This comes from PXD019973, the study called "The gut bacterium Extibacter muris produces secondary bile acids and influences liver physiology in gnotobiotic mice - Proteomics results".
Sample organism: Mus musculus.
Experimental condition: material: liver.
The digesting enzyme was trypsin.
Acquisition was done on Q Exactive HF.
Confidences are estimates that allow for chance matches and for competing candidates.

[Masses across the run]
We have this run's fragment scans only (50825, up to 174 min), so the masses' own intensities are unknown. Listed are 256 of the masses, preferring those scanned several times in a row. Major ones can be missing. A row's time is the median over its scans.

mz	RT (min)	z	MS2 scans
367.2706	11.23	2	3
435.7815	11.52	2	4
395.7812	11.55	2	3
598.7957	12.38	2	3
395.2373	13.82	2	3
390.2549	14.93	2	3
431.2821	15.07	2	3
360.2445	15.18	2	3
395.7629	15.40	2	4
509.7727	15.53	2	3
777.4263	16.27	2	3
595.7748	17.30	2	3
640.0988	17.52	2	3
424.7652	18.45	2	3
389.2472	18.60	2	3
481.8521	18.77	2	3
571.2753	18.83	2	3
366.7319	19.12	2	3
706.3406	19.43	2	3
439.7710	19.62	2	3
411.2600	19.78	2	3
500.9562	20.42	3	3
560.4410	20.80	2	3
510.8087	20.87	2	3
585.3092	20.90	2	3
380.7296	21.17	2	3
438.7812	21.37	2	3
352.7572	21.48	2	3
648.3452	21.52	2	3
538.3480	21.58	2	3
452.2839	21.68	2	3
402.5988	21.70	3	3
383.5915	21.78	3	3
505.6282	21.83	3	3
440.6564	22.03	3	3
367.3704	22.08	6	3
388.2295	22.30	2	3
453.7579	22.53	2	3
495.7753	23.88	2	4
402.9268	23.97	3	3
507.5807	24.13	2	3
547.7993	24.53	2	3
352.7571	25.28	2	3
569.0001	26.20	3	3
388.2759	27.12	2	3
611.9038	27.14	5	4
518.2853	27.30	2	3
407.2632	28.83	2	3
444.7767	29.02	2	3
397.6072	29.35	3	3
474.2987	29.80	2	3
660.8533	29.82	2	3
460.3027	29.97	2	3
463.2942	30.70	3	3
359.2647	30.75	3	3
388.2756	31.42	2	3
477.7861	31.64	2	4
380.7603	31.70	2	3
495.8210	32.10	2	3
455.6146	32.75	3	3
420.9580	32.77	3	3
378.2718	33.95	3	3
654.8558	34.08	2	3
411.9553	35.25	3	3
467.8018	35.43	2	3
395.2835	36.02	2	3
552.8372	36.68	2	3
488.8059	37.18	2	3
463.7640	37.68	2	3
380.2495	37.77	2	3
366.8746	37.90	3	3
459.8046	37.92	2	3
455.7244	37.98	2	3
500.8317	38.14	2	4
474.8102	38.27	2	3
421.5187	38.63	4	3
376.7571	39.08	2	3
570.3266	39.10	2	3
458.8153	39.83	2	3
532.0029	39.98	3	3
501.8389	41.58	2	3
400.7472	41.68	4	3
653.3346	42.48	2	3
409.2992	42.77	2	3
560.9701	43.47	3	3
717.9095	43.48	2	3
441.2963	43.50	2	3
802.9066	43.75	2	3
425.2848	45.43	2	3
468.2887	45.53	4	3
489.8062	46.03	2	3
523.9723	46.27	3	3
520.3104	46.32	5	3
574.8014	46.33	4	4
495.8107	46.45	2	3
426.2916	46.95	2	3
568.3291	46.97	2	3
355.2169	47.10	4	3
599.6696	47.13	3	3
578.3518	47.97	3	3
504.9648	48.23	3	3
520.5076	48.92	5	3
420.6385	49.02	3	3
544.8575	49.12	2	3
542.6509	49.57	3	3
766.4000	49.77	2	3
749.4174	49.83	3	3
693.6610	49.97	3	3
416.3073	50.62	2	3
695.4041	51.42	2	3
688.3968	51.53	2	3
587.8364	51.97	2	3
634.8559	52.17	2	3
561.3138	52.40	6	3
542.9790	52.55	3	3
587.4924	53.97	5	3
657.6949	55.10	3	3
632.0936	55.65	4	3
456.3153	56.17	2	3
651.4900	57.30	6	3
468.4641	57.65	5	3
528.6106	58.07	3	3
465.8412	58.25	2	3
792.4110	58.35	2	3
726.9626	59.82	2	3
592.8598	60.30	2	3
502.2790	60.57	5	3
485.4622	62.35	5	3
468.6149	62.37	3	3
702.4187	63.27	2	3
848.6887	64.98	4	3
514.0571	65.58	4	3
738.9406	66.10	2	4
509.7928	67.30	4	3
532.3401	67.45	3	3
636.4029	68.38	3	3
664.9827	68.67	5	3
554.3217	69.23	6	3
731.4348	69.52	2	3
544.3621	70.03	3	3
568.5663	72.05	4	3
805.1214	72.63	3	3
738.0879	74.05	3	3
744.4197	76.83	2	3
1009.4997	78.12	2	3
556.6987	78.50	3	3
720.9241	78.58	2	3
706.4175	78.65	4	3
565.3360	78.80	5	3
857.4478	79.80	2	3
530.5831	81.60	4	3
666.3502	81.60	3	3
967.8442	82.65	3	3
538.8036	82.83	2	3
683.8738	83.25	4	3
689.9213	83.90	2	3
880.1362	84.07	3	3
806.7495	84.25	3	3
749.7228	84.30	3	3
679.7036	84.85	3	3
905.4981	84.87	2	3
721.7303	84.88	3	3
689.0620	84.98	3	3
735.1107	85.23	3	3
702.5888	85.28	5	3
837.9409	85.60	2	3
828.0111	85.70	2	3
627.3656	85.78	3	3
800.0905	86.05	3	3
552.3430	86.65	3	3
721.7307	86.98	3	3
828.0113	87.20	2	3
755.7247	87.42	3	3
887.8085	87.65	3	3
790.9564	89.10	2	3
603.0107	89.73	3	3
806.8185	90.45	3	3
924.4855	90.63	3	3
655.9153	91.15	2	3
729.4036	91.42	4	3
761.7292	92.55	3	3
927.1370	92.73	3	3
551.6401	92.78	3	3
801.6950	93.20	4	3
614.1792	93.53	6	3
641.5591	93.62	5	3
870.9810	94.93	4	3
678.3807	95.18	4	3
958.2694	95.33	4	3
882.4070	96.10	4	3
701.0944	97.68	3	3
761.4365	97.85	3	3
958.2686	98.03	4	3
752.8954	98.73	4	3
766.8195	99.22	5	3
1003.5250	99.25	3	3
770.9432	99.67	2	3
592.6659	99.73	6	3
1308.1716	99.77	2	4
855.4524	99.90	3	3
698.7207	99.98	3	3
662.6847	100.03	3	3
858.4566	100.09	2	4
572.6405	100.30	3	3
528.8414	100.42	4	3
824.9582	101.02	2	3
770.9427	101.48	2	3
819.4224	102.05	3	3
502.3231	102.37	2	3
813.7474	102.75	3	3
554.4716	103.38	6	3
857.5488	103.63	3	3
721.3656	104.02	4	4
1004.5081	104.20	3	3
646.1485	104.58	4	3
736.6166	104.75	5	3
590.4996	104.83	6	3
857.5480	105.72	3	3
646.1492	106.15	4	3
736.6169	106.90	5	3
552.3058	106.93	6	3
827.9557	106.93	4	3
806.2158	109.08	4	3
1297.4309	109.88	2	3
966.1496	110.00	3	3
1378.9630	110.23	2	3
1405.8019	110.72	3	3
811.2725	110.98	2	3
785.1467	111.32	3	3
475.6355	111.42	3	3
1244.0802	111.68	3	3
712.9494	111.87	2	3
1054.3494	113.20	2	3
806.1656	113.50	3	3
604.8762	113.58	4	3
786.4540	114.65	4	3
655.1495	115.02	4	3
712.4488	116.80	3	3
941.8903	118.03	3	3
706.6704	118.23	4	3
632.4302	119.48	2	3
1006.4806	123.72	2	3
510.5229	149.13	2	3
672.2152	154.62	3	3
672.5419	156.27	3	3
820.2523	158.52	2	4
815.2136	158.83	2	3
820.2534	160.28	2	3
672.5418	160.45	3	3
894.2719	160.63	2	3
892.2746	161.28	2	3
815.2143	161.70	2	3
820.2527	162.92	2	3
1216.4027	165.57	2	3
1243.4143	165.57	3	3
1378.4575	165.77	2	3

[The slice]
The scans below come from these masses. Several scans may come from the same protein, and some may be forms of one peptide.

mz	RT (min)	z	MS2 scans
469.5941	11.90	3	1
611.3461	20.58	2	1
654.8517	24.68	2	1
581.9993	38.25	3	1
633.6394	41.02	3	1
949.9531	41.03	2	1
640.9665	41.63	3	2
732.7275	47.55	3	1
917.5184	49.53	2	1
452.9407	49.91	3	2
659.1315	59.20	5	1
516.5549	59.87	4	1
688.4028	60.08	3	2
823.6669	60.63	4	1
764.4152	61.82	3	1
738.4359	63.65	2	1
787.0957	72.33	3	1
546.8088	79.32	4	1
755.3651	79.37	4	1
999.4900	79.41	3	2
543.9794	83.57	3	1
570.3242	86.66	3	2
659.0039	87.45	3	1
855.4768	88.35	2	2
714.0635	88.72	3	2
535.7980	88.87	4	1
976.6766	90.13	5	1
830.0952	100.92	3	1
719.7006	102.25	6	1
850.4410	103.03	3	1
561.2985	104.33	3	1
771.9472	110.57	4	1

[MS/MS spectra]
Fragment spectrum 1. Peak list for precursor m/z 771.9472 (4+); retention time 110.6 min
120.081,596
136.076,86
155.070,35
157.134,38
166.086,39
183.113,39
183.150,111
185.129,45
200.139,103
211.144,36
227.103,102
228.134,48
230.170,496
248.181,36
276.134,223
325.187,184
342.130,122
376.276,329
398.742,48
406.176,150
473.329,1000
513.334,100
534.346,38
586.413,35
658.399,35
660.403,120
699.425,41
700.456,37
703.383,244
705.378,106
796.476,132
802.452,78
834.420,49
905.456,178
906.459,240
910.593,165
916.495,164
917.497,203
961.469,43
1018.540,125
Labelled peaks: 376.276 -> y1, 513.334 -> y2, 660.403 -> y3, 703.383 -> b5, 802.452 -> b6, 916.495 -> b7, 473.329 -> a3, 200.139 -> int NL-CO, 227.103 -> int PE, 228.134 -> int NL, 342.130 -> int PED, 120.081 -> imm F, 230.170 -> cleaved tag, 917.497 -> b7 iso1
Proposed sequence: (tmt)-LTGSDVNLVAENLLSPEDIVLFHK(tmt) isolated at M+3
Probability correct: 75%
Other possibilities: (tmt)-LTGSDVNLVAEN(deam)LLSPEDIVLFHK(tmt) isolated at M+2 (prob. 5%); none of these (prob. 20%)
Deamidation and a 13C precursor both add about 1 Da.
From: Low-density lipoprotein receptor (Ldlr, P35951), if the peptide is right

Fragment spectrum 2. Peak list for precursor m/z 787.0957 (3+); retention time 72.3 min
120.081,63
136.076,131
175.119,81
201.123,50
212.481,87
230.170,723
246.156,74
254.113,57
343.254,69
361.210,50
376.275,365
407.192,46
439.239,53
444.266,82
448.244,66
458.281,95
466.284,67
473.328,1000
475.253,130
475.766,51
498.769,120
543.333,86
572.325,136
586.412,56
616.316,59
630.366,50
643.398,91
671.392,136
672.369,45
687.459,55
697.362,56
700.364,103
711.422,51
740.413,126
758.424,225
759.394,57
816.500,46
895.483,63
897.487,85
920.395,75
Labelled peaks: 376.275 -> y1, 473.328 -> y2, 586.412 -> y3, 687.459 -> y4, 816.500 -> y5, 343.254 -> b1, 458.281 -> b2, 572.325 -> b3, 671.392 -> b4, 758.424 -> b5, 895.483 -> b6, 448.244 -> b6²⁺, 498.769 -> b7²⁺, 740.413 -> b5-H2O, 439.239 -> b6-H2O²⁺, 643.398 -> a4, 136.076 -> imm Y, 230.170 -> cleaved tag
Proposed sequence: (tmt)-LDNVSHTPSSYIETLPK(tmt)
Probability correct: 90%
From: Nucleosome assembly protein 1-like 4 (Nap1l4, Q78ZA7)

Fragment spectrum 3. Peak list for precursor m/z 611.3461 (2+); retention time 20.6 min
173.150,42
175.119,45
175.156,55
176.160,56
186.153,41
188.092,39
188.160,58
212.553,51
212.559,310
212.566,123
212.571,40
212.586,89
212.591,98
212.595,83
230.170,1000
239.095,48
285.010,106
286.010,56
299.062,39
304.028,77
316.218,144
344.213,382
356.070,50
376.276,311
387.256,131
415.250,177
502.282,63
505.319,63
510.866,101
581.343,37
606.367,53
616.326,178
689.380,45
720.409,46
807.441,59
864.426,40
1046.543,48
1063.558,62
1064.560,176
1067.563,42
Labelled peaks: 376.276 -> y1, 505.319 -> y2, 606.367 -> y3, 720.409 -> y4, 807.441 -> y5, 344.213 -> b1, 415.250 -> b2, 502.282 -> b3, 616.326 -> b4, 316.218 -> a1, 387.256 -> a2, 230.170 -> cleaved tag
Proposed sequence: (tmt)-NASNTEK(tmt)
Probability correct: 99%
From: Nucleosome assembly protein 1-like 4 (Nap1l4, Q78ZA7)

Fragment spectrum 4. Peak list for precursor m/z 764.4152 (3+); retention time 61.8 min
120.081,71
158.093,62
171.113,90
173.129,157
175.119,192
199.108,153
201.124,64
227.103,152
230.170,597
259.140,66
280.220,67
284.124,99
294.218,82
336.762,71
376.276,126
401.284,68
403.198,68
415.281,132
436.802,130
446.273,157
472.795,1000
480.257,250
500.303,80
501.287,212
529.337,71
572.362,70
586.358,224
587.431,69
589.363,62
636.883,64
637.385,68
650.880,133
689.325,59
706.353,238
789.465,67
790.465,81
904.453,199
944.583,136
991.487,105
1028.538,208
Labelled peaks: 175.119 -> y1, 480.257 -> y4, 706.353 -> y6, 904.453 -> y8, 991.487 -> y9, 587.431 -> b1, 294.218 -> b1²⁺, 415.281 -> b3²⁺, 944.583 -> b4, 472.795 -> b4²⁺, 529.337 -> b5²⁺, 586.358 -> b6²⁺, 650.880 -> b7²⁺, 158.093 -> y1-NH3, 259.140 -> y2-NH3, 689.325 -> y6-NH3, 171.113 -> int PT-CO, 199.108 -> int PT, 227.103 -> int PE, 284.124 -> int PEG, 120.081 -> imm F, 230.170 -> cleaved tag
Proposed sequence: (tmt)-K(tmt)LEDINESPTPEGFTR
Probability correct: 99%
From: Cytochrome P450 2A12 (Cyp2a12, P56593)

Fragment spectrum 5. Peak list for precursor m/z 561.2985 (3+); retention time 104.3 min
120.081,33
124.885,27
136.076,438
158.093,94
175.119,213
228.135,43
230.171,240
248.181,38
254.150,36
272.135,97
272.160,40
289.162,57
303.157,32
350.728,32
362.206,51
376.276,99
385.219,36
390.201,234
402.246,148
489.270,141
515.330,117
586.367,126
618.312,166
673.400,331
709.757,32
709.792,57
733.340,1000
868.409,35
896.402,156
Labelled peaks: 175.119 -> y1, 289.162 -> y2, 402.246 -> y3, 515.330 -> y4, 586.367 -> y5, 673.400 -> y6, 390.201 -> b1, 489.270 -> b2, 618.312 -> b3, 733.340 -> b4, 896.402 -> b5, 158.093 -> y1-NH3, 272.135 -> y2-NH3, 385.219 -> y3-NH3, 362.206 -> a1, 868.409 -> a5, 228.135 -> int LN, 254.150 -> int LSA-H2O, 272.160 -> int LSA, 136.076 -> imm Y, 230.171 -> cleaved tag
Proposed sequence: (tmt)-C(cam)VEDYLSAILNR
Probability correct: 99%
From: Albumin (Alb, P07724)

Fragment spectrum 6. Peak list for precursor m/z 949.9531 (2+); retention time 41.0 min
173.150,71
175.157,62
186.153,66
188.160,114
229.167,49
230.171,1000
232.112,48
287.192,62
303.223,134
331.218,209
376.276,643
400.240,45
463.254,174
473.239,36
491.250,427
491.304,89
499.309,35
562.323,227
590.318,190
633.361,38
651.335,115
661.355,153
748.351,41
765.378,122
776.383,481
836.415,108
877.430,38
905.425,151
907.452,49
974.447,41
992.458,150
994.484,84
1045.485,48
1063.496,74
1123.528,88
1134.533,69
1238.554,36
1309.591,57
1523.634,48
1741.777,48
Labelled peaks: 376.276 -> y1, 491.304 -> y2, 651.335 -> y3, 765.378 -> y4, 836.415 -> y5, 907.452 -> y6, 994.484 -> y7, 1123.528 -> y8, 1238.554 -> y9, 1309.591 -> y10, 331.218 -> b1, 491.250 -> b2, 590.318 -> b3, 661.355 -> b4, 776.383 -> b5, 905.425 -> b6, 992.458 -> b7, 1063.496 -> b8, 1134.533 -> b9, 1523.634 -> b12, 748.351 -> y4-NH3, 473.239 -> b2-H2O, 974.447 -> b7-H2O, 1045.485 -> b8-H2O, 303.223 -> a1, 463.254 -> a2, 562.323 -> a3, 633.361 -> a4, 877.430 -> a6, 230.171 -> cleaved tag
Proposed sequence: (tmt)-TC(cam)VADESAANC(cam)DK(tmt)
Probability correct: 99%
From: Albumin (Alb, P07724)

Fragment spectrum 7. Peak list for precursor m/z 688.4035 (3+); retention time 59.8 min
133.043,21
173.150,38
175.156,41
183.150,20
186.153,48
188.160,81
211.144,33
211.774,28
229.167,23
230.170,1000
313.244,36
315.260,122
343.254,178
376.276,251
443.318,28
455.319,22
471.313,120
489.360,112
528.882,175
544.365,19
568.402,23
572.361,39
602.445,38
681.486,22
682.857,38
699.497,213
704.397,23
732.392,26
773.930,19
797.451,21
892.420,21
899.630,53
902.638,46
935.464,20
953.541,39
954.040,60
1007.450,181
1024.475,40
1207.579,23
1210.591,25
Labelled peaks: 376.276 -> y1, 489.360 -> y2, 602.445 -> y3, 699.497 -> y4, 528.882 -> y5²⁺, 343.254 -> b1, 471.313 -> b2, 572.361 -> b3, 732.392 -> b4, 892.420 -> b5, 1007.450 -> b6, 682.857 -> b7²⁺, 681.486 -> y4-H2O, 315.260 -> a1, 443.318 -> a2, 544.365 -> a3, 704.397 -> a4, 183.150 -> int PL-CO, 211.144 -> int PL, 455.319 -> int K(tmt)P, 568.402 -> int K(tmt)PL, 133.043 -> imm C(cam), 230.170 -> cleaved tag
Proposed sequence: (tmt)-LQTC(cam)C(cam)DK(tmt)PLLK(tmt)
Probability correct: 99%
From: Albumin (Alb, P07724)

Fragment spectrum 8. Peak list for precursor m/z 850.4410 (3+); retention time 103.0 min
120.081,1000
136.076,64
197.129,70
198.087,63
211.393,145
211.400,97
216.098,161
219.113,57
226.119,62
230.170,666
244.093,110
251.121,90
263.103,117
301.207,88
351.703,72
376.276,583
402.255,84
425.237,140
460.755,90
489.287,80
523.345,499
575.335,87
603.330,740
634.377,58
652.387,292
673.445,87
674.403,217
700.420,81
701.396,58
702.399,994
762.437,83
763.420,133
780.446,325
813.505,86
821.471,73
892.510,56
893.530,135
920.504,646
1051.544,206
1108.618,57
Labelled peaks: 376.276 -> y1, 523.345 -> y2, 652.387 -> y3, 780.446 -> y4, 893.530 -> y5, 1108.618 -> y7, 301.207 -> b1, 402.255 -> b2, 489.287 -> b3, 603.330 -> b4, 702.399 -> b5, 920.504 -> b7, 1051.544 -> b8, 634.377 -> y3-H2O, 762.437 -> y4-H2O, 763.420 -> y4-NH3, 575.335 -> a4, 674.403 -> a5, 892.510 -> a7, 198.087 -> int QS-H2O, 216.098 -> int QS, 219.113 -> int FA, 244.093 -> int DQ, 263.103 -> int FD, 120.081 -> imm F, 230.170 -> cleaved tag
Proposed sequence: (tmt)-ATSNVFAMFDQSQIQEFK(tmt)
Probability correct: 99%
From: Myosin regulatory light chain 12B (Myl12b, Q3THE2) (or a close relative)

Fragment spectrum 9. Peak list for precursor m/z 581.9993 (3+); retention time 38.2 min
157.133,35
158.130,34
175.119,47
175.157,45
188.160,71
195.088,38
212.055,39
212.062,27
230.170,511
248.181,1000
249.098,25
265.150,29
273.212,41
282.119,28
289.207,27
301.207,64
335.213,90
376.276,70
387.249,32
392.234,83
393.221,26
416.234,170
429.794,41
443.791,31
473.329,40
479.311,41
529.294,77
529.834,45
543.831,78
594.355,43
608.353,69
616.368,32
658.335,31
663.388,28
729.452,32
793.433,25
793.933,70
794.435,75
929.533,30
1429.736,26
Labelled peaks: 175.119 -> y1, 443.791 -> b4²⁺, 479.311 -> b5²⁺, 230.170 -> cleaved tag
Proposed sequence: (tmt)-EAVK(tmt)AAIDAGYR plus a sodium ion in place of a proton (+21.982 Da), site not determined
Probability correct: 35%
Other possibilities: (tmt)-GLPGSSGEK(tmt)GSPGR (prob. 10%); none of these (prob. 55%)
More than one peptide fits the precursor and some of the fragments.
From: Aldo-keto reductase family 1 member B7 (Akr1b7, P21300) (or a close relative), if the peptide is right

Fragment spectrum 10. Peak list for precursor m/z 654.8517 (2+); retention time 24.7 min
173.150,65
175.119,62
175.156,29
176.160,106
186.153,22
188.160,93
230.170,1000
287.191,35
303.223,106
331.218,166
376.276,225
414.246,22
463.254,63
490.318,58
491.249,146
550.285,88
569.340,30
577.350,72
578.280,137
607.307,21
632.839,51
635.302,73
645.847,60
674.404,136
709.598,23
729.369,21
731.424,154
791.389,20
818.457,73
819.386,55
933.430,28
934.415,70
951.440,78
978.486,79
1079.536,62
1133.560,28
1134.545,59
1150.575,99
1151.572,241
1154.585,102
Labelled peaks: 376.276 -> y1, 490.318 -> y2, 577.350 -> y3, 674.404 -> y4, 731.424 -> y5, 818.457 -> y6, 978.486 -> y7, 331.218 -> b1, 491.249 -> b2, 578.280 -> b3, 635.302 -> b4, 819.386 -> b6, 933.430 -> b7, 303.223 -> a1, 463.254 -> a2, 550.285 -> a3, 607.307 -> a4, 791.389 -> a6, 645.847 -> p-H2O²⁺, 230.170 -> cleaved tag
Proposed sequence: (tmt)-TC(cam)SGPSNK(tmt)
Probability correct: 99%
From: Protein disulfide isomerase Creld2 (Creld2, Q9CYA0)

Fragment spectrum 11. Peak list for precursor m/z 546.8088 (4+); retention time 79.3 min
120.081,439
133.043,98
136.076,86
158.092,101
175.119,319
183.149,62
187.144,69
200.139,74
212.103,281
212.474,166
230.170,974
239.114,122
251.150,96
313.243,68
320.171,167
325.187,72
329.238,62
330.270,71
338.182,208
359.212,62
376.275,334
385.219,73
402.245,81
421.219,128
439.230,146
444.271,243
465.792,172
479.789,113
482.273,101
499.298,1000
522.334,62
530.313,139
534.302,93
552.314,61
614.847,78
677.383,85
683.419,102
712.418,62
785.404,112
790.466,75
Labelled peaks: 175.119 -> y1, 402.245 -> y3, 499.298 -> y4, 683.419 -> y6, 338.182 -> b3, 439.230 -> b4, 552.314 -> b5, 614.847 -> b9²⁺, 158.092 -> y1-NH3, 385.219 -> y3-NH3, 482.273 -> y4-NH3, 320.171 -> b3-H2O, 421.219 -> b4-H2O, 534.302 -> b5-H2O, 212.103 -> int PN, 239.114 -> int HT, 251.150 -> int LH, 325.187 -> int IPN, 530.313 -> int GDK(tmt), 677.383 -> int FGDK(tmt), 120.081 -> imm F, 133.043 -> imm C(cam), 230.170 -> cleaved tag
Proposed sequence: SLHTLFGDK(tmt)LC(cam)AIPNLR
Probability correct: 99%
From: Albumin (Alb, P07724)

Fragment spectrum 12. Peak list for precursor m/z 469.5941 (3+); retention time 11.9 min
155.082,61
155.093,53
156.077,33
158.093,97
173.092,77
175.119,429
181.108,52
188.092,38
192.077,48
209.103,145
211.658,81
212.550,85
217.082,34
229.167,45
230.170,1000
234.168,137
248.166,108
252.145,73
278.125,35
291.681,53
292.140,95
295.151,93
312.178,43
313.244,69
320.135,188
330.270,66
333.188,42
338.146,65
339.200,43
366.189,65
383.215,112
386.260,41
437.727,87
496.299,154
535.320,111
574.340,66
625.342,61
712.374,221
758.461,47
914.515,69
Labelled peaks: 175.119 -> y1, 312.178 -> y2, 383.215 -> y3, 496.299 -> y4, 625.342 -> y5, 712.374 -> y6, 535.320 -> y7²⁺, 338.146 -> b3, 158.093 -> y1-NH3, 295.151 -> y2-NH3, 366.189 -> y3-NH3, 320.135 -> b3-H2O, 339.200 -> b4-H2O²⁺, 173.092 -> a2, 574.340 -> int K(tmt)SE, 230.170 -> cleaved tag
Proposed sequence: EAHK(tmt)SEIAHR
Probability correct: 99%
From: Albumin (Alb, P07724)

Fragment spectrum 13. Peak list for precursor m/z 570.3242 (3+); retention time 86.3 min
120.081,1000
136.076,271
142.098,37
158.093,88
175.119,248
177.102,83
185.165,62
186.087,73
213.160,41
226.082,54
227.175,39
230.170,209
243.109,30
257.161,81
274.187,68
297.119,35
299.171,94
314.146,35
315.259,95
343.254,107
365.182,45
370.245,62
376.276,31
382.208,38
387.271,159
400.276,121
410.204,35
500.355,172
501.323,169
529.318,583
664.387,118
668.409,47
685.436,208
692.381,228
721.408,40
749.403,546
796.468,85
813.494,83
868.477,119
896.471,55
Labelled peaks: 175.119 -> y1, 274.187 -> y2, 387.271 -> y3, 500.355 -> y4, 685.436 -> y6, 813.494 -> y7, 343.254 -> b1, 400.276 -> b2, 529.318 -> b3, 692.381 -> b4, 749.403 -> b5, 896.471 -> b6, 158.093 -> y1-NH3, 257.161 -> y2-NH3, 370.245 -> y3-NH3, 668.409 -> y6-NH3, 796.468 -> y7-NH3, 315.259 -> a1, 501.323 -> a3, 664.387 -> a4, 721.408 -> a5, 868.477 -> a6, 185.165 -> int LV-CO, 186.087 -> int NA, 213.160 -> int LV, 227.175 -> int IL, 243.109 -> int QN, 299.171 -> int NAI, 314.146 -> int QNA, 120.081 -> imm F, 136.076 -> imm Y, 230.170 -> cleaved tag
Proposed sequence: (tmt)-LGEYGFQNAILVR
Probability correct: 70%
Other possibilities: (tmt)-LGEYGFQNALIVR (prob. 30%)
The sequence fits with Ile and with Leu.
From: Albumin (Alb, P07724)

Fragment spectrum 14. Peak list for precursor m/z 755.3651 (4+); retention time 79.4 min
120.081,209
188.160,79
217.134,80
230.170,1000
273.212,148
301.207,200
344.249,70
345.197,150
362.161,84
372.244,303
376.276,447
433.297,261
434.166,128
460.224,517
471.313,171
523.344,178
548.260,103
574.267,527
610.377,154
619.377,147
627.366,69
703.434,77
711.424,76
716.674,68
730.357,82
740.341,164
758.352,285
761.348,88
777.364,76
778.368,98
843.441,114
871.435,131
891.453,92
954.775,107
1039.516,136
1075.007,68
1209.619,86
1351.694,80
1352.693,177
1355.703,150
Labelled peaks: 376.276 -> y1, 523.344 -> y2, 610.377 -> y3, 711.424 -> y4, 761.348 -> y11²⁺, 716.674 -> y16³⁺, 345.197 -> b1, 460.224 -> b2, 574.267 -> b3, 758.352 -> b5, 871.435 -> b6, 740.341 -> b5-H2O, 730.357 -> a5, 843.441 -> a6, 120.081 -> imm F, 230.170 -> cleaved tag
Proposed sequence: (tmt)-DDNPSLPPFERPEAEAMC(cam)TSFK(tmt) and a sodium ion in place of a proton (+21.982 Da), position not fixed by the fragments
Probability correct: 40%
Other possibilities: none of these (prob. 60%)
From: Albumin (Alb, P07724), if the peptide is right

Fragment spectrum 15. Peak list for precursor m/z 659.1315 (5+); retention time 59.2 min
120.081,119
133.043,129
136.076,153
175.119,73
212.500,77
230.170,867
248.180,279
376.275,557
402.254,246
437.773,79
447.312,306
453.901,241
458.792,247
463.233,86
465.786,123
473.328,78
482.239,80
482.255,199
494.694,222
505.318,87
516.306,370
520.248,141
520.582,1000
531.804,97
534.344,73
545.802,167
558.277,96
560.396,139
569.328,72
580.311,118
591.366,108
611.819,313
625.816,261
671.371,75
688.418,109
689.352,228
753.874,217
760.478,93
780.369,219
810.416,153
Labelled peaks: 376.275 -> y1, 447.312 -> y2, 560.396 -> y3, 760.478 -> y5, 458.792 -> y6²⁺, 516.306 -> y7²⁺, 689.352 -> y10²⁺, 753.874 -> y11²⁺, 810.416 -> y12²⁺, 465.786 -> b4²⁺, 545.802 -> b5²⁺, 625.816 -> b6²⁺, 463.233 -> b7³⁺, 482.239 -> b8³⁺, 780.369 -> b9²⁺, 520.582 -> b9³⁺, 558.277 -> b10³⁺, 133.043 -> imm C(cam), 230.170 -> cleaved tag
Proposed sequence: (tmt)-VN(deam)K(tmt)EC(cam)C(cam)HGDLLEC(cam)ADDRAELAK(tmt)
Probability correct: 95%
From: Albumin (Alb, P07724)

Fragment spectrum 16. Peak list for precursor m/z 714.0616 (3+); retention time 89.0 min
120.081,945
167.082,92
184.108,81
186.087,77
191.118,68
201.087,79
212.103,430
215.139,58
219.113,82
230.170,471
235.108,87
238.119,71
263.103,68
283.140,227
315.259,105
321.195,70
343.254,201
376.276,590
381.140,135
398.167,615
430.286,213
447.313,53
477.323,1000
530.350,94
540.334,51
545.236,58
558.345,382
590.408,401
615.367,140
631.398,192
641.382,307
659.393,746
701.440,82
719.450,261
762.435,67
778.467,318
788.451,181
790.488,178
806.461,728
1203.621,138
Labelled peaks: 376.276 -> y1, 477.323 -> y2, 590.408 -> y3, 719.450 -> y4, 790.488 -> y5, 343.254 -> b1, 430.286 -> b2, 558.345 -> b3, 659.393 -> b4, 806.461 -> b5, 1203.621 -> b9, 701.440 -> y4-H2O, 540.334 -> b3-H2O, 641.382 -> b4-H2O, 788.451 -> b5-H2O, 315.259 -> a1, 530.350 -> a3, 631.398 -> a4, 778.467 -> a5, 184.108 -> int PN-CO, 186.087 -> int NA, 191.118 -> int FA-CO, 201.087 -> int AE, 212.103 -> int PN, 215.139 -> int IT, 219.113 -> int FA, 235.108 -> int DF-CO, 263.103 -> int DF, 283.140 -> int PNA, 398.167 -> int PNAD, 545.236 -> int PNADF, 120.081 -> imm F, 230.170 -> cleaved tag
Proposed sequence: (tmt)-LSQTFPNADFAEITK(tmt)
Probability correct: 99%
From: Albumin (Alb, P07724)

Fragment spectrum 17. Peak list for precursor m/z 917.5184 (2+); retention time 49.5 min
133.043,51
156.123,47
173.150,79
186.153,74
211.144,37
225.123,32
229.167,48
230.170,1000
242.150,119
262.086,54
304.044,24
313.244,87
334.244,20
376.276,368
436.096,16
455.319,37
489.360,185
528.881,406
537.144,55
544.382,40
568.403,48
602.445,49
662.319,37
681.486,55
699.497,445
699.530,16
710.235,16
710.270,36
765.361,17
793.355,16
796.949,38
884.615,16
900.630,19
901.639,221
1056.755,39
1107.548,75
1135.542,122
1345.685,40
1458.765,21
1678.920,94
Against scan 7, the neutral mass is about 229.17 Da lighter. Recurring here: scan 7's y1, y2, y3, y4 and y5²⁺. Shifted by that mass: scan 7's b2 to 242.150.
Labelled peaks: 376.276 -> y1, 489.360 -> y2, 602.445 -> y3, 699.497 -> y4, 1056.755 -> y5, 528.881 -> y5²⁺, 796.949 -> y9²⁺, 242.150 -> b2, 1135.542 -> b7, 1345.685 -> b9, 1458.765 -> b10, 681.486 -> y4-H2O, 225.123 -> b2-NH3, 1107.548 -> a7, 211.144 -> int PL, 262.086 -> int TC(cam), 436.096 -> int C(cam)C(cam)D, 455.319 -> int K(tmt)P, 537.144 -> int TC(cam)C(cam)D, 568.403 -> int K(tmt)PL, 793.355 -> int C(cam)C(cam)DK(tmt), 133.043 -> imm C(cam), 230.170 -> cleaved tag
Proposed sequence: LQTC(cam)C(cam)DK(tmt)PLLK(tmt)
Probability correct: 99%
From: Albumin (Alb, P07724)

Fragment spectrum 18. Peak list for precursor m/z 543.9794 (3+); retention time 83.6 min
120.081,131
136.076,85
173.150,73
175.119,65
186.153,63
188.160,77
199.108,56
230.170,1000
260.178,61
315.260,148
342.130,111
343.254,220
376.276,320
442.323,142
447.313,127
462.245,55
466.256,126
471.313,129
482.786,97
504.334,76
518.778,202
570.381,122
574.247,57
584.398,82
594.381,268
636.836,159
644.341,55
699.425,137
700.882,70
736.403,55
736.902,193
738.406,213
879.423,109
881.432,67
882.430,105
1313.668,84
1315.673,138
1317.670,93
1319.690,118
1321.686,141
Labelled peaks: none
Proposed sequence: no confident match

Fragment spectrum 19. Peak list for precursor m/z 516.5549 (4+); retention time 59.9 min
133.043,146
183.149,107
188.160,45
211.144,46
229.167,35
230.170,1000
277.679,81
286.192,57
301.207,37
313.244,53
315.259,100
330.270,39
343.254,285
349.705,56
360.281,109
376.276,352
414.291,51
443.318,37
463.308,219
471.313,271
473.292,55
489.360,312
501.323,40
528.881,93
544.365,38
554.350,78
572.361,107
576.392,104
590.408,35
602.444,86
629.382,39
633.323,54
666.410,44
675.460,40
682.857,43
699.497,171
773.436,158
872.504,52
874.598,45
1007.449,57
The same neutral mass as scan 7, in a different charge state and at about the same time. Recurring here: scan 7's b3, b6, b7²⁺, y1, y2, y3, y4 and y5²⁺.
Labelled peaks: 376.276 -> y1, 489.360 -> y2, 602.444 -> y3, 699.497 -> y4, 528.881 -> y5²⁺, 666.410 -> y7²⁺, 343.254 -> b1, 471.313 -> b2, 572.361 -> b3, 1007.449 -> b6, 682.857 -> b7²⁺, 554.350 -> b3-H2O, 315.259 -> a1, 443.318 -> a2, 544.365 -> a3, 183.149 -> int PL-CO, 211.144 -> int PL, 473.292 -> int DK(tmt), 633.323 -> int C(cam)DK(tmt), 133.043 -> imm C(cam), 230.170 -> cleaved tag
Proposed sequence: (tmt)-LQTC(cam)C(cam)DK(tmt)PLLK(tmt)
Probability correct: 99%
From: Albumin (Alb, P07724)

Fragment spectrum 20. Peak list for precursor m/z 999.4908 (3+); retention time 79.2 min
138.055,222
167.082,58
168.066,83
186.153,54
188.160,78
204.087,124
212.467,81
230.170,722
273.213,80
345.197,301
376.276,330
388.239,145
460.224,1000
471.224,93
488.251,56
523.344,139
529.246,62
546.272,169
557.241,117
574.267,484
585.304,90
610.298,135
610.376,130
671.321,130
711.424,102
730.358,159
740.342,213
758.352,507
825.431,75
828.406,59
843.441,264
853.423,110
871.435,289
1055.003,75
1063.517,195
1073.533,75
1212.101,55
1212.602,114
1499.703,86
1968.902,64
Labelled peaks: 376.276 -> y1, 523.344 -> y2, 610.376 -> y3, 711.424 -> y4, 1073.533 -> y7, 1499.703 -> y11, 828.406 -> y12²⁺, 1212.101 -> y19²⁺, 345.197 -> b1, 460.224 -> b2, 574.267 -> b3, 671.321 -> b4, 758.352 -> b5, 871.435 -> b6, 1212.602 -> b9, 1063.517 -> b17²⁺, 557.241 -> b3-NH3, 740.342 -> b5-H2O, 853.423 -> b6-H2O, 1055.003 -> b17-NH3²⁺, 546.272 -> a3, 730.358 -> a5, 843.441 -> a6, 471.224 -> int PPFE, 230.170 -> cleaved tag
Proposed sequence: (tmt)-DDNPSLPPFERPEAEAMC(cam)TSFK(tmt)
Probability correct: 99%
From: Albumin (Alb, P07724)

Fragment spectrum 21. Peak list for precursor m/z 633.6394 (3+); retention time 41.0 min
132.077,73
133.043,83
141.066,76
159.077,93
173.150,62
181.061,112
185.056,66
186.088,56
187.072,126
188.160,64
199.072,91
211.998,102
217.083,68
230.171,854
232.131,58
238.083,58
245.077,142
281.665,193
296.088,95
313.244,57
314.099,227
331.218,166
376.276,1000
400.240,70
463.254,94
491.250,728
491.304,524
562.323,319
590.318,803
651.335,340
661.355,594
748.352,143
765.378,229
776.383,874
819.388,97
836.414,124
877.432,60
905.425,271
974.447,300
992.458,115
Same neutral mass as scan 6, at another charge and at about the same time. Shared peaks include scan 6's b5, b6, b7, y1, y2, y3, y4 and y5.
Labelled peaks: 376.276 -> y1, 491.304 -> y2, 651.335 -> y3, 765.378 -> y4, 836.414 -> y5, 331.218 -> b1, 491.250 -> b2, 590.318 -> b3, 661.355 -> b4, 776.383 -> b5, 905.425 -> b6, 992.458 -> b7, 748.352 -> y4-NH3, 819.388 -> y5-NH3, 974.447 -> b7-H2O, 463.254 -> a2, 562.323 -> a3, 877.432 -> a6, 141.066 -> int SA-H2O, 159.077 -> int SA, 186.088 -> int AN, 187.072 -> int AD, 199.072 -> int ES-H2O, 217.083 -> int ES, 245.077 -> int DE, 133.043 -> imm C(cam), 230.171 -> cleaved tag
Proposed sequence: (tmt)-TC(cam)VADESAANC(cam)DK(tmt)
Probability correct: 99%
From: Albumin (Alb, P07724)

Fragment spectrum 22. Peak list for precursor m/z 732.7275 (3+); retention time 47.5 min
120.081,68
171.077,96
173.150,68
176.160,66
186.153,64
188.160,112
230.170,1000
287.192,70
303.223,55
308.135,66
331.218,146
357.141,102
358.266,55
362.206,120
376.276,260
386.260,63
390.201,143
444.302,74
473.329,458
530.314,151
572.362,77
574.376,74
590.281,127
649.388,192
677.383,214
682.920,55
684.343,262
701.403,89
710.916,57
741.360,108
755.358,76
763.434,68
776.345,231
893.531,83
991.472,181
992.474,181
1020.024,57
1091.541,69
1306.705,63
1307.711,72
Labelled peaks: 376.276 -> y1, 473.329 -> y2, 574.376 -> y3, 710.916 -> y8²⁺, 390.201 -> b1, 590.281 -> b3, 776.345 -> b5, 755.358 -> b9²⁺, 358.266 -> y1-H2O, 362.206 -> a1, 230.170 -> cleaved tag
Proposed sequence: (tmt)-C(cam)AEADK(tmt)ESC(cam)LTPK(tmt)
Probability correct: 99%
From: Albumin (Alb, P07724)

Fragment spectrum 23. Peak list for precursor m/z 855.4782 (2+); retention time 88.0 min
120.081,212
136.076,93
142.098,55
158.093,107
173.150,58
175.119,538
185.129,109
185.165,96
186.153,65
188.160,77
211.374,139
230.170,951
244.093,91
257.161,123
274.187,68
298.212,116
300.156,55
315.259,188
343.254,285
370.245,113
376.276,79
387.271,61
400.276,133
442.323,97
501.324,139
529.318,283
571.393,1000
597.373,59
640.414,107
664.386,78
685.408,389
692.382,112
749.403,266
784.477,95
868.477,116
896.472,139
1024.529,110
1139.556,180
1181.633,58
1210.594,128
Labelled peaks: 175.119 -> y1, 274.187 -> y2, 387.271 -> y3, 571.393 -> y5, 1181.633 -> y10, 343.254 -> b1, 400.276 -> b2, 529.318 -> b3, 692.382 -> b4, 749.403 -> b5, 896.472 -> b6, 1024.529 -> b7, 1139.556 -> b8, 1210.594 -> b9, 158.093 -> y1-NH3, 257.161 -> y2-NH3, 370.245 -> y3-NH3, 315.259 -> a1, 501.324 -> a3, 664.386 -> a4, 868.477 -> a6, 185.129 -> int AI, 244.093 -> int QN(deam), 298.212 -> int AIL, 300.156 -> int N(deam)AI, 120.081 -> imm F, 136.076 -> imm Y, 230.170 -> cleaved tag
Proposed sequence: (tmt)-LGEYGFQN(deam)AILVR
Probability correct: 70%
Other possibilities: (tmt)-LGEYGFQN(deam)ALIVR (prob. 30%)
The sequence fits with Ile and with Leu.
From: Albumin (Alb, P07724)

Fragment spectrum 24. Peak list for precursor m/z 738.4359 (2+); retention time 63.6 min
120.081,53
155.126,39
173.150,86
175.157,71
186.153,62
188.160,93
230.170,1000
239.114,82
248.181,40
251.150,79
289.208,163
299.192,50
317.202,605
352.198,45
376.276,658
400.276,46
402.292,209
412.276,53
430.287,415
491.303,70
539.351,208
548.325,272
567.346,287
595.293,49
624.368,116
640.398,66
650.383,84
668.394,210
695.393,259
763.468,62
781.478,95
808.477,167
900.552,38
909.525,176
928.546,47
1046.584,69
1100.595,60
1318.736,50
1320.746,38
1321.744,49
Labelled peaks: 376.276 -> y1, 491.303 -> y2, 548.325 -> y3, 695.393 -> y4, 808.477 -> y5, 909.525 -> y6, 1046.584 -> y7, 317.202 -> b1, 430.287 -> b2, 567.346 -> b3, 668.394 -> b4, 781.478 -> b5, 928.546 -> b6, 1100.595 -> b8, 412.276 -> b2-H2O, 650.383 -> b4-H2O, 763.468 -> b5-H2O, 289.208 -> a1, 402.292 -> a2, 539.351 -> a3, 640.398 -> a4, 900.552 -> a6, 239.114 -> int HT, 251.150 -> int LH, 352.198 -> int LHT, 120.081 -> imm F, 230.170 -> cleaved tag
Proposed sequence: (tmt)-SLHTLFGDK(tmt)
Probability correct: 99%
From: Albumin (Alb, P07724)

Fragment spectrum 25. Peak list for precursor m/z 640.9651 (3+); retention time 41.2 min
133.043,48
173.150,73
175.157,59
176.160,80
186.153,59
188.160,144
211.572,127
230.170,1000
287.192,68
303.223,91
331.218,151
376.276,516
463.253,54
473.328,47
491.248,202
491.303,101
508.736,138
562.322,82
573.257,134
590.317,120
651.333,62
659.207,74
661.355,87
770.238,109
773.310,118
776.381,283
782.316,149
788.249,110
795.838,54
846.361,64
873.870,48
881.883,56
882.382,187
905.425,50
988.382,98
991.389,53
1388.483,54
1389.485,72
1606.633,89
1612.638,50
Labelled peaks: none
Proposed sequence: unknown

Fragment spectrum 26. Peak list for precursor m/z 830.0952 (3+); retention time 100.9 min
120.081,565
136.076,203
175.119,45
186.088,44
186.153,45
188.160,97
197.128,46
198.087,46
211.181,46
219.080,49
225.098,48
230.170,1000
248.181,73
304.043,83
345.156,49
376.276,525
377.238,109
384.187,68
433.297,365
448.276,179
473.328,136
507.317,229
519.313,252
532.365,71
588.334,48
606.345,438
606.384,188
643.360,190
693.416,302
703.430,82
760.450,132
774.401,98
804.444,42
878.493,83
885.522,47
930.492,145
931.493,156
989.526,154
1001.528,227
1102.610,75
Labelled peaks: 376.276 -> y1, 507.317 -> y2, 606.384 -> y3, 693.416 -> y4, 377.238 -> b1, 448.276 -> b2, 519.313 -> b3, 606.345 -> b4, 804.444 -> b6, 989.526 -> b8, 1102.610 -> b9, 588.334 -> b4-H2O, 186.088 -> int GQ, 225.098 -> int HS, 384.187 -> int PTGQ, 120.081 -> imm F, 136.076 -> imm Y, 230.170 -> cleaved tag
Proposed sequence: (tmt)-FAASPTGQLYDMFHSVMK(tmt)
Probability correct: 99%
From: Cytochrome P450 2A12 (Cyp2a12, P56593)

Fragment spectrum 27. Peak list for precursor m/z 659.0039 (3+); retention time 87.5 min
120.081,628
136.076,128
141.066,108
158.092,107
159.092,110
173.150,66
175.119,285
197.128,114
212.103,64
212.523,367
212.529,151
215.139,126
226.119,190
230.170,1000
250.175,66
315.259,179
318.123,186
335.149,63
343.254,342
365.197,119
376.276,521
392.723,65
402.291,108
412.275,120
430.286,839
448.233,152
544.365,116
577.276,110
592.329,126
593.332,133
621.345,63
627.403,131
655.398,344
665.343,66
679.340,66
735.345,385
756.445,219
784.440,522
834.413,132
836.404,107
Labelled peaks: 175.119 -> y1, 335.149 -> y2, 448.233 -> y3, 577.276 -> y4, 735.345 -> y6, 834.413 -> y7, 343.254 -> b1, 430.286 -> b2, 655.398 -> b4, 784.440 -> b5, 158.092 -> y1-NH3, 318.123 -> y2-NH3, 412.275 -> b2-H2O, 315.259 -> a1, 402.291 -> a2, 627.403 -> a4, 756.445 -> a5, 226.119 -> int PQ, 230.170 -> cleaved tag
Proposed sequence: (tmt)-LSPQELEDVGTELC(cam)R
Probability correct: 99%
From: 60 kDa lysophospholipase (Aspg, A0JNU3)

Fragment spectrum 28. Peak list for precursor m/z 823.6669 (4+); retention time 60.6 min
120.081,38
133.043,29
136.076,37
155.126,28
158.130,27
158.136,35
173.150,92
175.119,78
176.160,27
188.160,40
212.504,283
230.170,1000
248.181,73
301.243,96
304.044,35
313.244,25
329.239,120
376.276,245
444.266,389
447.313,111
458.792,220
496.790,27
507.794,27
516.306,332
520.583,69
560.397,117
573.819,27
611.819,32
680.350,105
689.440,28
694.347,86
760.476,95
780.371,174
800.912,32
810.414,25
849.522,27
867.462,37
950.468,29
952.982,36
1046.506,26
The same neutral mass as scan 15, in a different charge state. The peaks in common include that scan's b9³⁺, y1, y2, y3, y5, y6²⁺, y7²⁺ and y12²⁺.
Labelled peaks: 376.276 -> y1, 447.313 -> y2, 560.397 -> y3, 689.440 -> y4, 760.476 -> y5, 458.792 -> y6²⁺, 516.306 -> y7²⁺, 573.819 -> y8²⁺, 810.414 -> y12²⁺, 952.982 -> y15²⁺, 329.239 -> b1, 444.266 -> b2, 694.347 -> b7²⁺, 780.371 -> b9²⁺, 520.583 -> b9³⁺, 507.794 -> y7-NH3²⁺, 680.350 -> y10-H2O²⁺, 301.243 -> a1, 133.043 -> imm C(cam), 230.170 -> cleaved tag
Proposed sequence: (tmt)-VN(deam)K(tmt)EC(cam)C(cam)HGDLLEC(cam)ADDRAELAK(tmt)
Probability correct: 98%
From: Albumin (Alb, P07724)

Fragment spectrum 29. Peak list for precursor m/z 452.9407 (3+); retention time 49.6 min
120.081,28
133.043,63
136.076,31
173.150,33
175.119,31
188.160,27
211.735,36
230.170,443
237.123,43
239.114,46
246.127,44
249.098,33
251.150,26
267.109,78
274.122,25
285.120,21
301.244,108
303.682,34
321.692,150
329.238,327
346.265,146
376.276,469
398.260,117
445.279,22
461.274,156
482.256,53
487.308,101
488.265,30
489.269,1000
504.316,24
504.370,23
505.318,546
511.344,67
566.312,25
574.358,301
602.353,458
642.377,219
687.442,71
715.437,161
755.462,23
Labelled peaks: 376.276 -> y1, 505.318 -> y2, 642.377 -> y3, 321.692 -> y3²⁺, 755.462 -> y4, 329.238 -> b1, 489.269 -> b2, 602.353 -> b3, 715.437 -> b4, 487.308 -> y2-H2O, 301.244 -> a1, 461.274 -> a2, 574.358 -> a3, 687.442 -> a4, 239.114 -> int HE-CO, 246.127 -> int C(cam)L-CO, 249.098 -> int HE-H2O, 251.150 -> int LH, 267.109 -> int HE, 274.122 -> int C(cam)L, 133.043 -> imm C(cam), 230.170 -> cleaved tag
Proposed sequence: (tmt)-VC(cam)LLHEK(tmt)
Probability correct: 99%
From: Albumin (Alb, P07724)

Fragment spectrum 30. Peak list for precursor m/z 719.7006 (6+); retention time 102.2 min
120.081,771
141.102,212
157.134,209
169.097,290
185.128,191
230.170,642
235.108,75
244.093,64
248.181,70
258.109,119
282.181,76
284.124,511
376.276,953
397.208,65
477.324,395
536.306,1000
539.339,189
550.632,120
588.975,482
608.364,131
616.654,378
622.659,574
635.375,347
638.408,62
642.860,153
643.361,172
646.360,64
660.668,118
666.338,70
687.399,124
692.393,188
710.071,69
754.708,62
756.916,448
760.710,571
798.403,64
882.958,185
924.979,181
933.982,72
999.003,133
Labelled peaks: 376.276 -> y1, 536.306 -> y2, 635.375 -> y3, 642.860 -> b7²⁺, 692.393 -> b8²⁺, 756.916 -> b9²⁺, 550.632 -> b10³⁺, 882.958 -> b11²⁺, 588.975 -> b11³⁺, 622.659 -> b12³⁺, 999.003 -> b13²⁺, 666.338 -> b13³⁺, 760.710 -> b16³⁺, 798.403 -> b17³⁺, 141.102 -> int PA-CO, 157.134 -> int AI-CO, 169.097 -> int PA, 185.128 -> int AI, 244.093 -> int DQ, 258.109 -> int QE, 282.181 -> int LPA, 284.124 -> int PAD, 397.208 -> int PADL, 120.081 -> imm F, 230.170 -> cleaved tag, 643.361 -> b7²⁺ iso1
Proposed sequence: (tmt)-K(tmt)AHC(cam)LSEVEHDTMPADLPAIAADFVEDQEVC(cam)K(tmt)
Probability correct: 90%
From: Albumin (Alb, P07724)

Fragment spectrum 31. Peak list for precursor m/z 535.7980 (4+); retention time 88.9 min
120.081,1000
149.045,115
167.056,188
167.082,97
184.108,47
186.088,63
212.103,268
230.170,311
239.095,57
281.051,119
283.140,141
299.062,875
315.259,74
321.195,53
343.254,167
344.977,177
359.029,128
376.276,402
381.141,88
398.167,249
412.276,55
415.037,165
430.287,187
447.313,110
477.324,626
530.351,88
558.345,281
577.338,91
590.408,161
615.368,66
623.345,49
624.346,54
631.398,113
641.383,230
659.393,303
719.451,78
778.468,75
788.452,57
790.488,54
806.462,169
The same neutral mass as scan 16, in a different charge state and at about the same time. The peaks in common include that scan's b3, b4, b5, y1, y2, y3, y4 and y5.
Labelled peaks: 376.276 -> y1, 477.324 -> y2, 590.408 -> y3, 719.451 -> y4, 790.488 -> y5, 343.254 -> b1, 430.287 -> b2, 558.345 -> b3, 659.393 -> b4, 806.462 -> b5, 412.276 -> b2-H2O, 641.383 -> b4-H2O, 788.452 -> b5-H2O, 315.259 -> a1, 530.351 -> a3, 631.398 -> a4, 778.468 -> a5, 184.108 -> int PN-CO, 186.088 -> int NA, 212.103 -> int PN, 283.140 -> int PNA, 398.167 -> int PNAD, 120.081 -> imm F, 230.170 -> cleaved tag
Proposed sequence: (tmt)-LSQTFPNADFAEITK(tmt)
Probability correct: 99%
From: Albumin (Alb, P07724)

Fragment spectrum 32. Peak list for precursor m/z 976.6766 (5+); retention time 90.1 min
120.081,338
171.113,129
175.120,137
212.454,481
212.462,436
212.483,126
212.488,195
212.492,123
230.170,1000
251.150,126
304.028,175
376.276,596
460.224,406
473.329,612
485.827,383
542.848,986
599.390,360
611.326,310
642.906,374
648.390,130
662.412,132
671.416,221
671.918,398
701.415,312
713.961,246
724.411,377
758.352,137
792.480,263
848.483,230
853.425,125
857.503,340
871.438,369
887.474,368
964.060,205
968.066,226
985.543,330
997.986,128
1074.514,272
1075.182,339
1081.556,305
Compared with scan 20, the neutral mass is about 1882.90 Da heavier. Recurring here: scan 20's b2, b5 and b6.
Labelled peaks: 175.120 -> y1, 611.326 -> y5, 724.411 -> y6, 887.474 -> y7, 1081.556 -> y9, 460.224 -> b2, 758.352 -> b5, 871.438 -> b6, 997.986 -> b16²⁺, 1074.514 -> b24³⁺, 853.425 -> b6-H2O, 120.081 -> imm F, 230.170 -> cleaved tag
Proposed sequence: (tmt)-DDNPSLPPFERPEAEAMC(cam)TSFK(tmt)ENPTTFMGHYLHEVAR
Probability correct: 90%
From: Albumin (Alb, P07724)

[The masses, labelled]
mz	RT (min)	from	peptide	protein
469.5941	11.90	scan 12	EAHK(tmt)SEIAHR	Alb
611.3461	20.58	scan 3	(tmt)-NASNTEK(tmt)	Nap1l4
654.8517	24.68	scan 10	(tmt)-TC(cam)SGPSNK(tmt)	Creld2
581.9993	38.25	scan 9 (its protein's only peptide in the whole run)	(tmt)-EAVK(tmt)AAIDAGYR + a sodium ion in place of a proton (+21.982 Da) (site open) (only a guess)	Akr1b7 (or a close relative), if the peptide is right (rests on one peptide)
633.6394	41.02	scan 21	(tmt)-TC(cam)VADESAANC(cam)DK(tmt)	Alb
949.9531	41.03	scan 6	(tmt)-TC(cam)VADESAANC(cam)DK(tmt)	Alb
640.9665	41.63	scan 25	unknown	-
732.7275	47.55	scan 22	(tmt)-C(cam)AEADK(tmt)ESC(cam)LTPK(tmt)	Alb
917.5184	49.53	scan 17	LQTC(cam)C(cam)DK(tmt)PLLK(tmt)	Alb
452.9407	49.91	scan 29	(tmt)-VC(cam)LLHEK(tmt)	Alb
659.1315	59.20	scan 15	(tmt)-VN(deam)K(tmt)EC(cam)C(cam)HGDLLEC(cam)ADDRAELAK(tmt)	Alb
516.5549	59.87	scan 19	(tmt)-LQTC(cam)C(cam)DK(tmt)PLLK(tmt)	Alb
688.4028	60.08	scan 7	(tmt)-LQTC(cam)C(cam)DK(tmt)PLLK(tmt)	Alb
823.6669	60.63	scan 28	(tmt)-VN(deam)K(tmt)EC(cam)C(cam)HGDLLEC(cam)ADDRAELAK(tmt)	Alb
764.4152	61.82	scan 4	(tmt)-K(tmt)LEDINESPTPEGFTR	Cyp2a12
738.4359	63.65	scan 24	(tmt)-SLHTLFGDK(tmt)	Alb
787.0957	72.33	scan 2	(tmt)-LDNVSHTPSSYIETLPK(tmt)	Nap1l4
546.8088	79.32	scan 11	SLHTLFGDK(tmt)LC(cam)AIPNLR	Alb
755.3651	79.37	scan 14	(tmt)-DDNPSLPPFERPEAEAMC(cam)TSFK(tmt) plus a sodium ion in place of a proton (+21.982 Da), site not determined (only a guess)	Alb, if the peptide is right
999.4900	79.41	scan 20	(tmt)-DDNPSLPPFERPEAEAMC(cam)TSFK(tmt)	Alb
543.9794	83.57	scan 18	unknown	-
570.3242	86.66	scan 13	(tmt)-LGEYGFQNAILVR (I or L uncertain)	Alb
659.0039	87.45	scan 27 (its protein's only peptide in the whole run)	(tmt)-LSPQELEDVGTELC(cam)R	Aspg (rests on one peptide)
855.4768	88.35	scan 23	(tmt)-LGEYGFQN(deam)AILVR (I or L uncertain)	Alb
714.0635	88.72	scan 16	(tmt)-LSQTFPNADFAEITK(tmt)	Alb
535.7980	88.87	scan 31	(tmt)-LSQTFPNADFAEITK(tmt)	Alb
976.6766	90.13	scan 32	(tmt)-DDNPSLPPFERPEAEAMC(cam)TSFK(tmt)ENPTTFMGHYLHEVAR	Alb
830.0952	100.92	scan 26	(tmt)-FAASPTGQLYDMFHSVMK(tmt)	Cyp2a12
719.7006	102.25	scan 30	(tmt)-K(tmt)AHC(cam)LSEVEHDTMPADLPAIAADFVEDQEVC(cam)K(tmt)	Alb
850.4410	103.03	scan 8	(tmt)-ATSNVFAMFDQSQIQEFK(tmt)	Myl12b (or a close relative)
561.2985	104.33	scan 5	(tmt)-C(cam)VEDYLSAILNR	Alb
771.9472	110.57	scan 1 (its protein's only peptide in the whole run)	(tmt)-LTGSDVNLVAENLLSPEDIVLFHK(tmt) isolated at M+3 (uncertain)	Ldlr, if the peptide is right (rests on one peptide)

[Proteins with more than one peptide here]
- Scans 2 and 3: 2 peptides of Nucleosome assembly protein 1-like 4 (Nap1l4, Q78ZA7). These scans cover residues 20-26 and 45-61 of its 375 residues.
- Scans 4 and 26: 2 peptides of Cytochrome P450 2A12 (Cyp2a12, P56593). These scans cover residues 210-227 and 465-480 of its 492 residues.
- Scans 5, 6, 7, 11, 12, 13, 15, 16, 17, 19, 20, 21, 22, 23, 24, 28, 29, 30, 31 and 32: 14 peptides of Albumin (Alb, P07724). These scans cover residues 25-34, 76-105, 131-168, 193-205, 243-257, 265-286, 299-341, 422-434 and 472-490 of its 608 residues. Scan 14 may belong here too.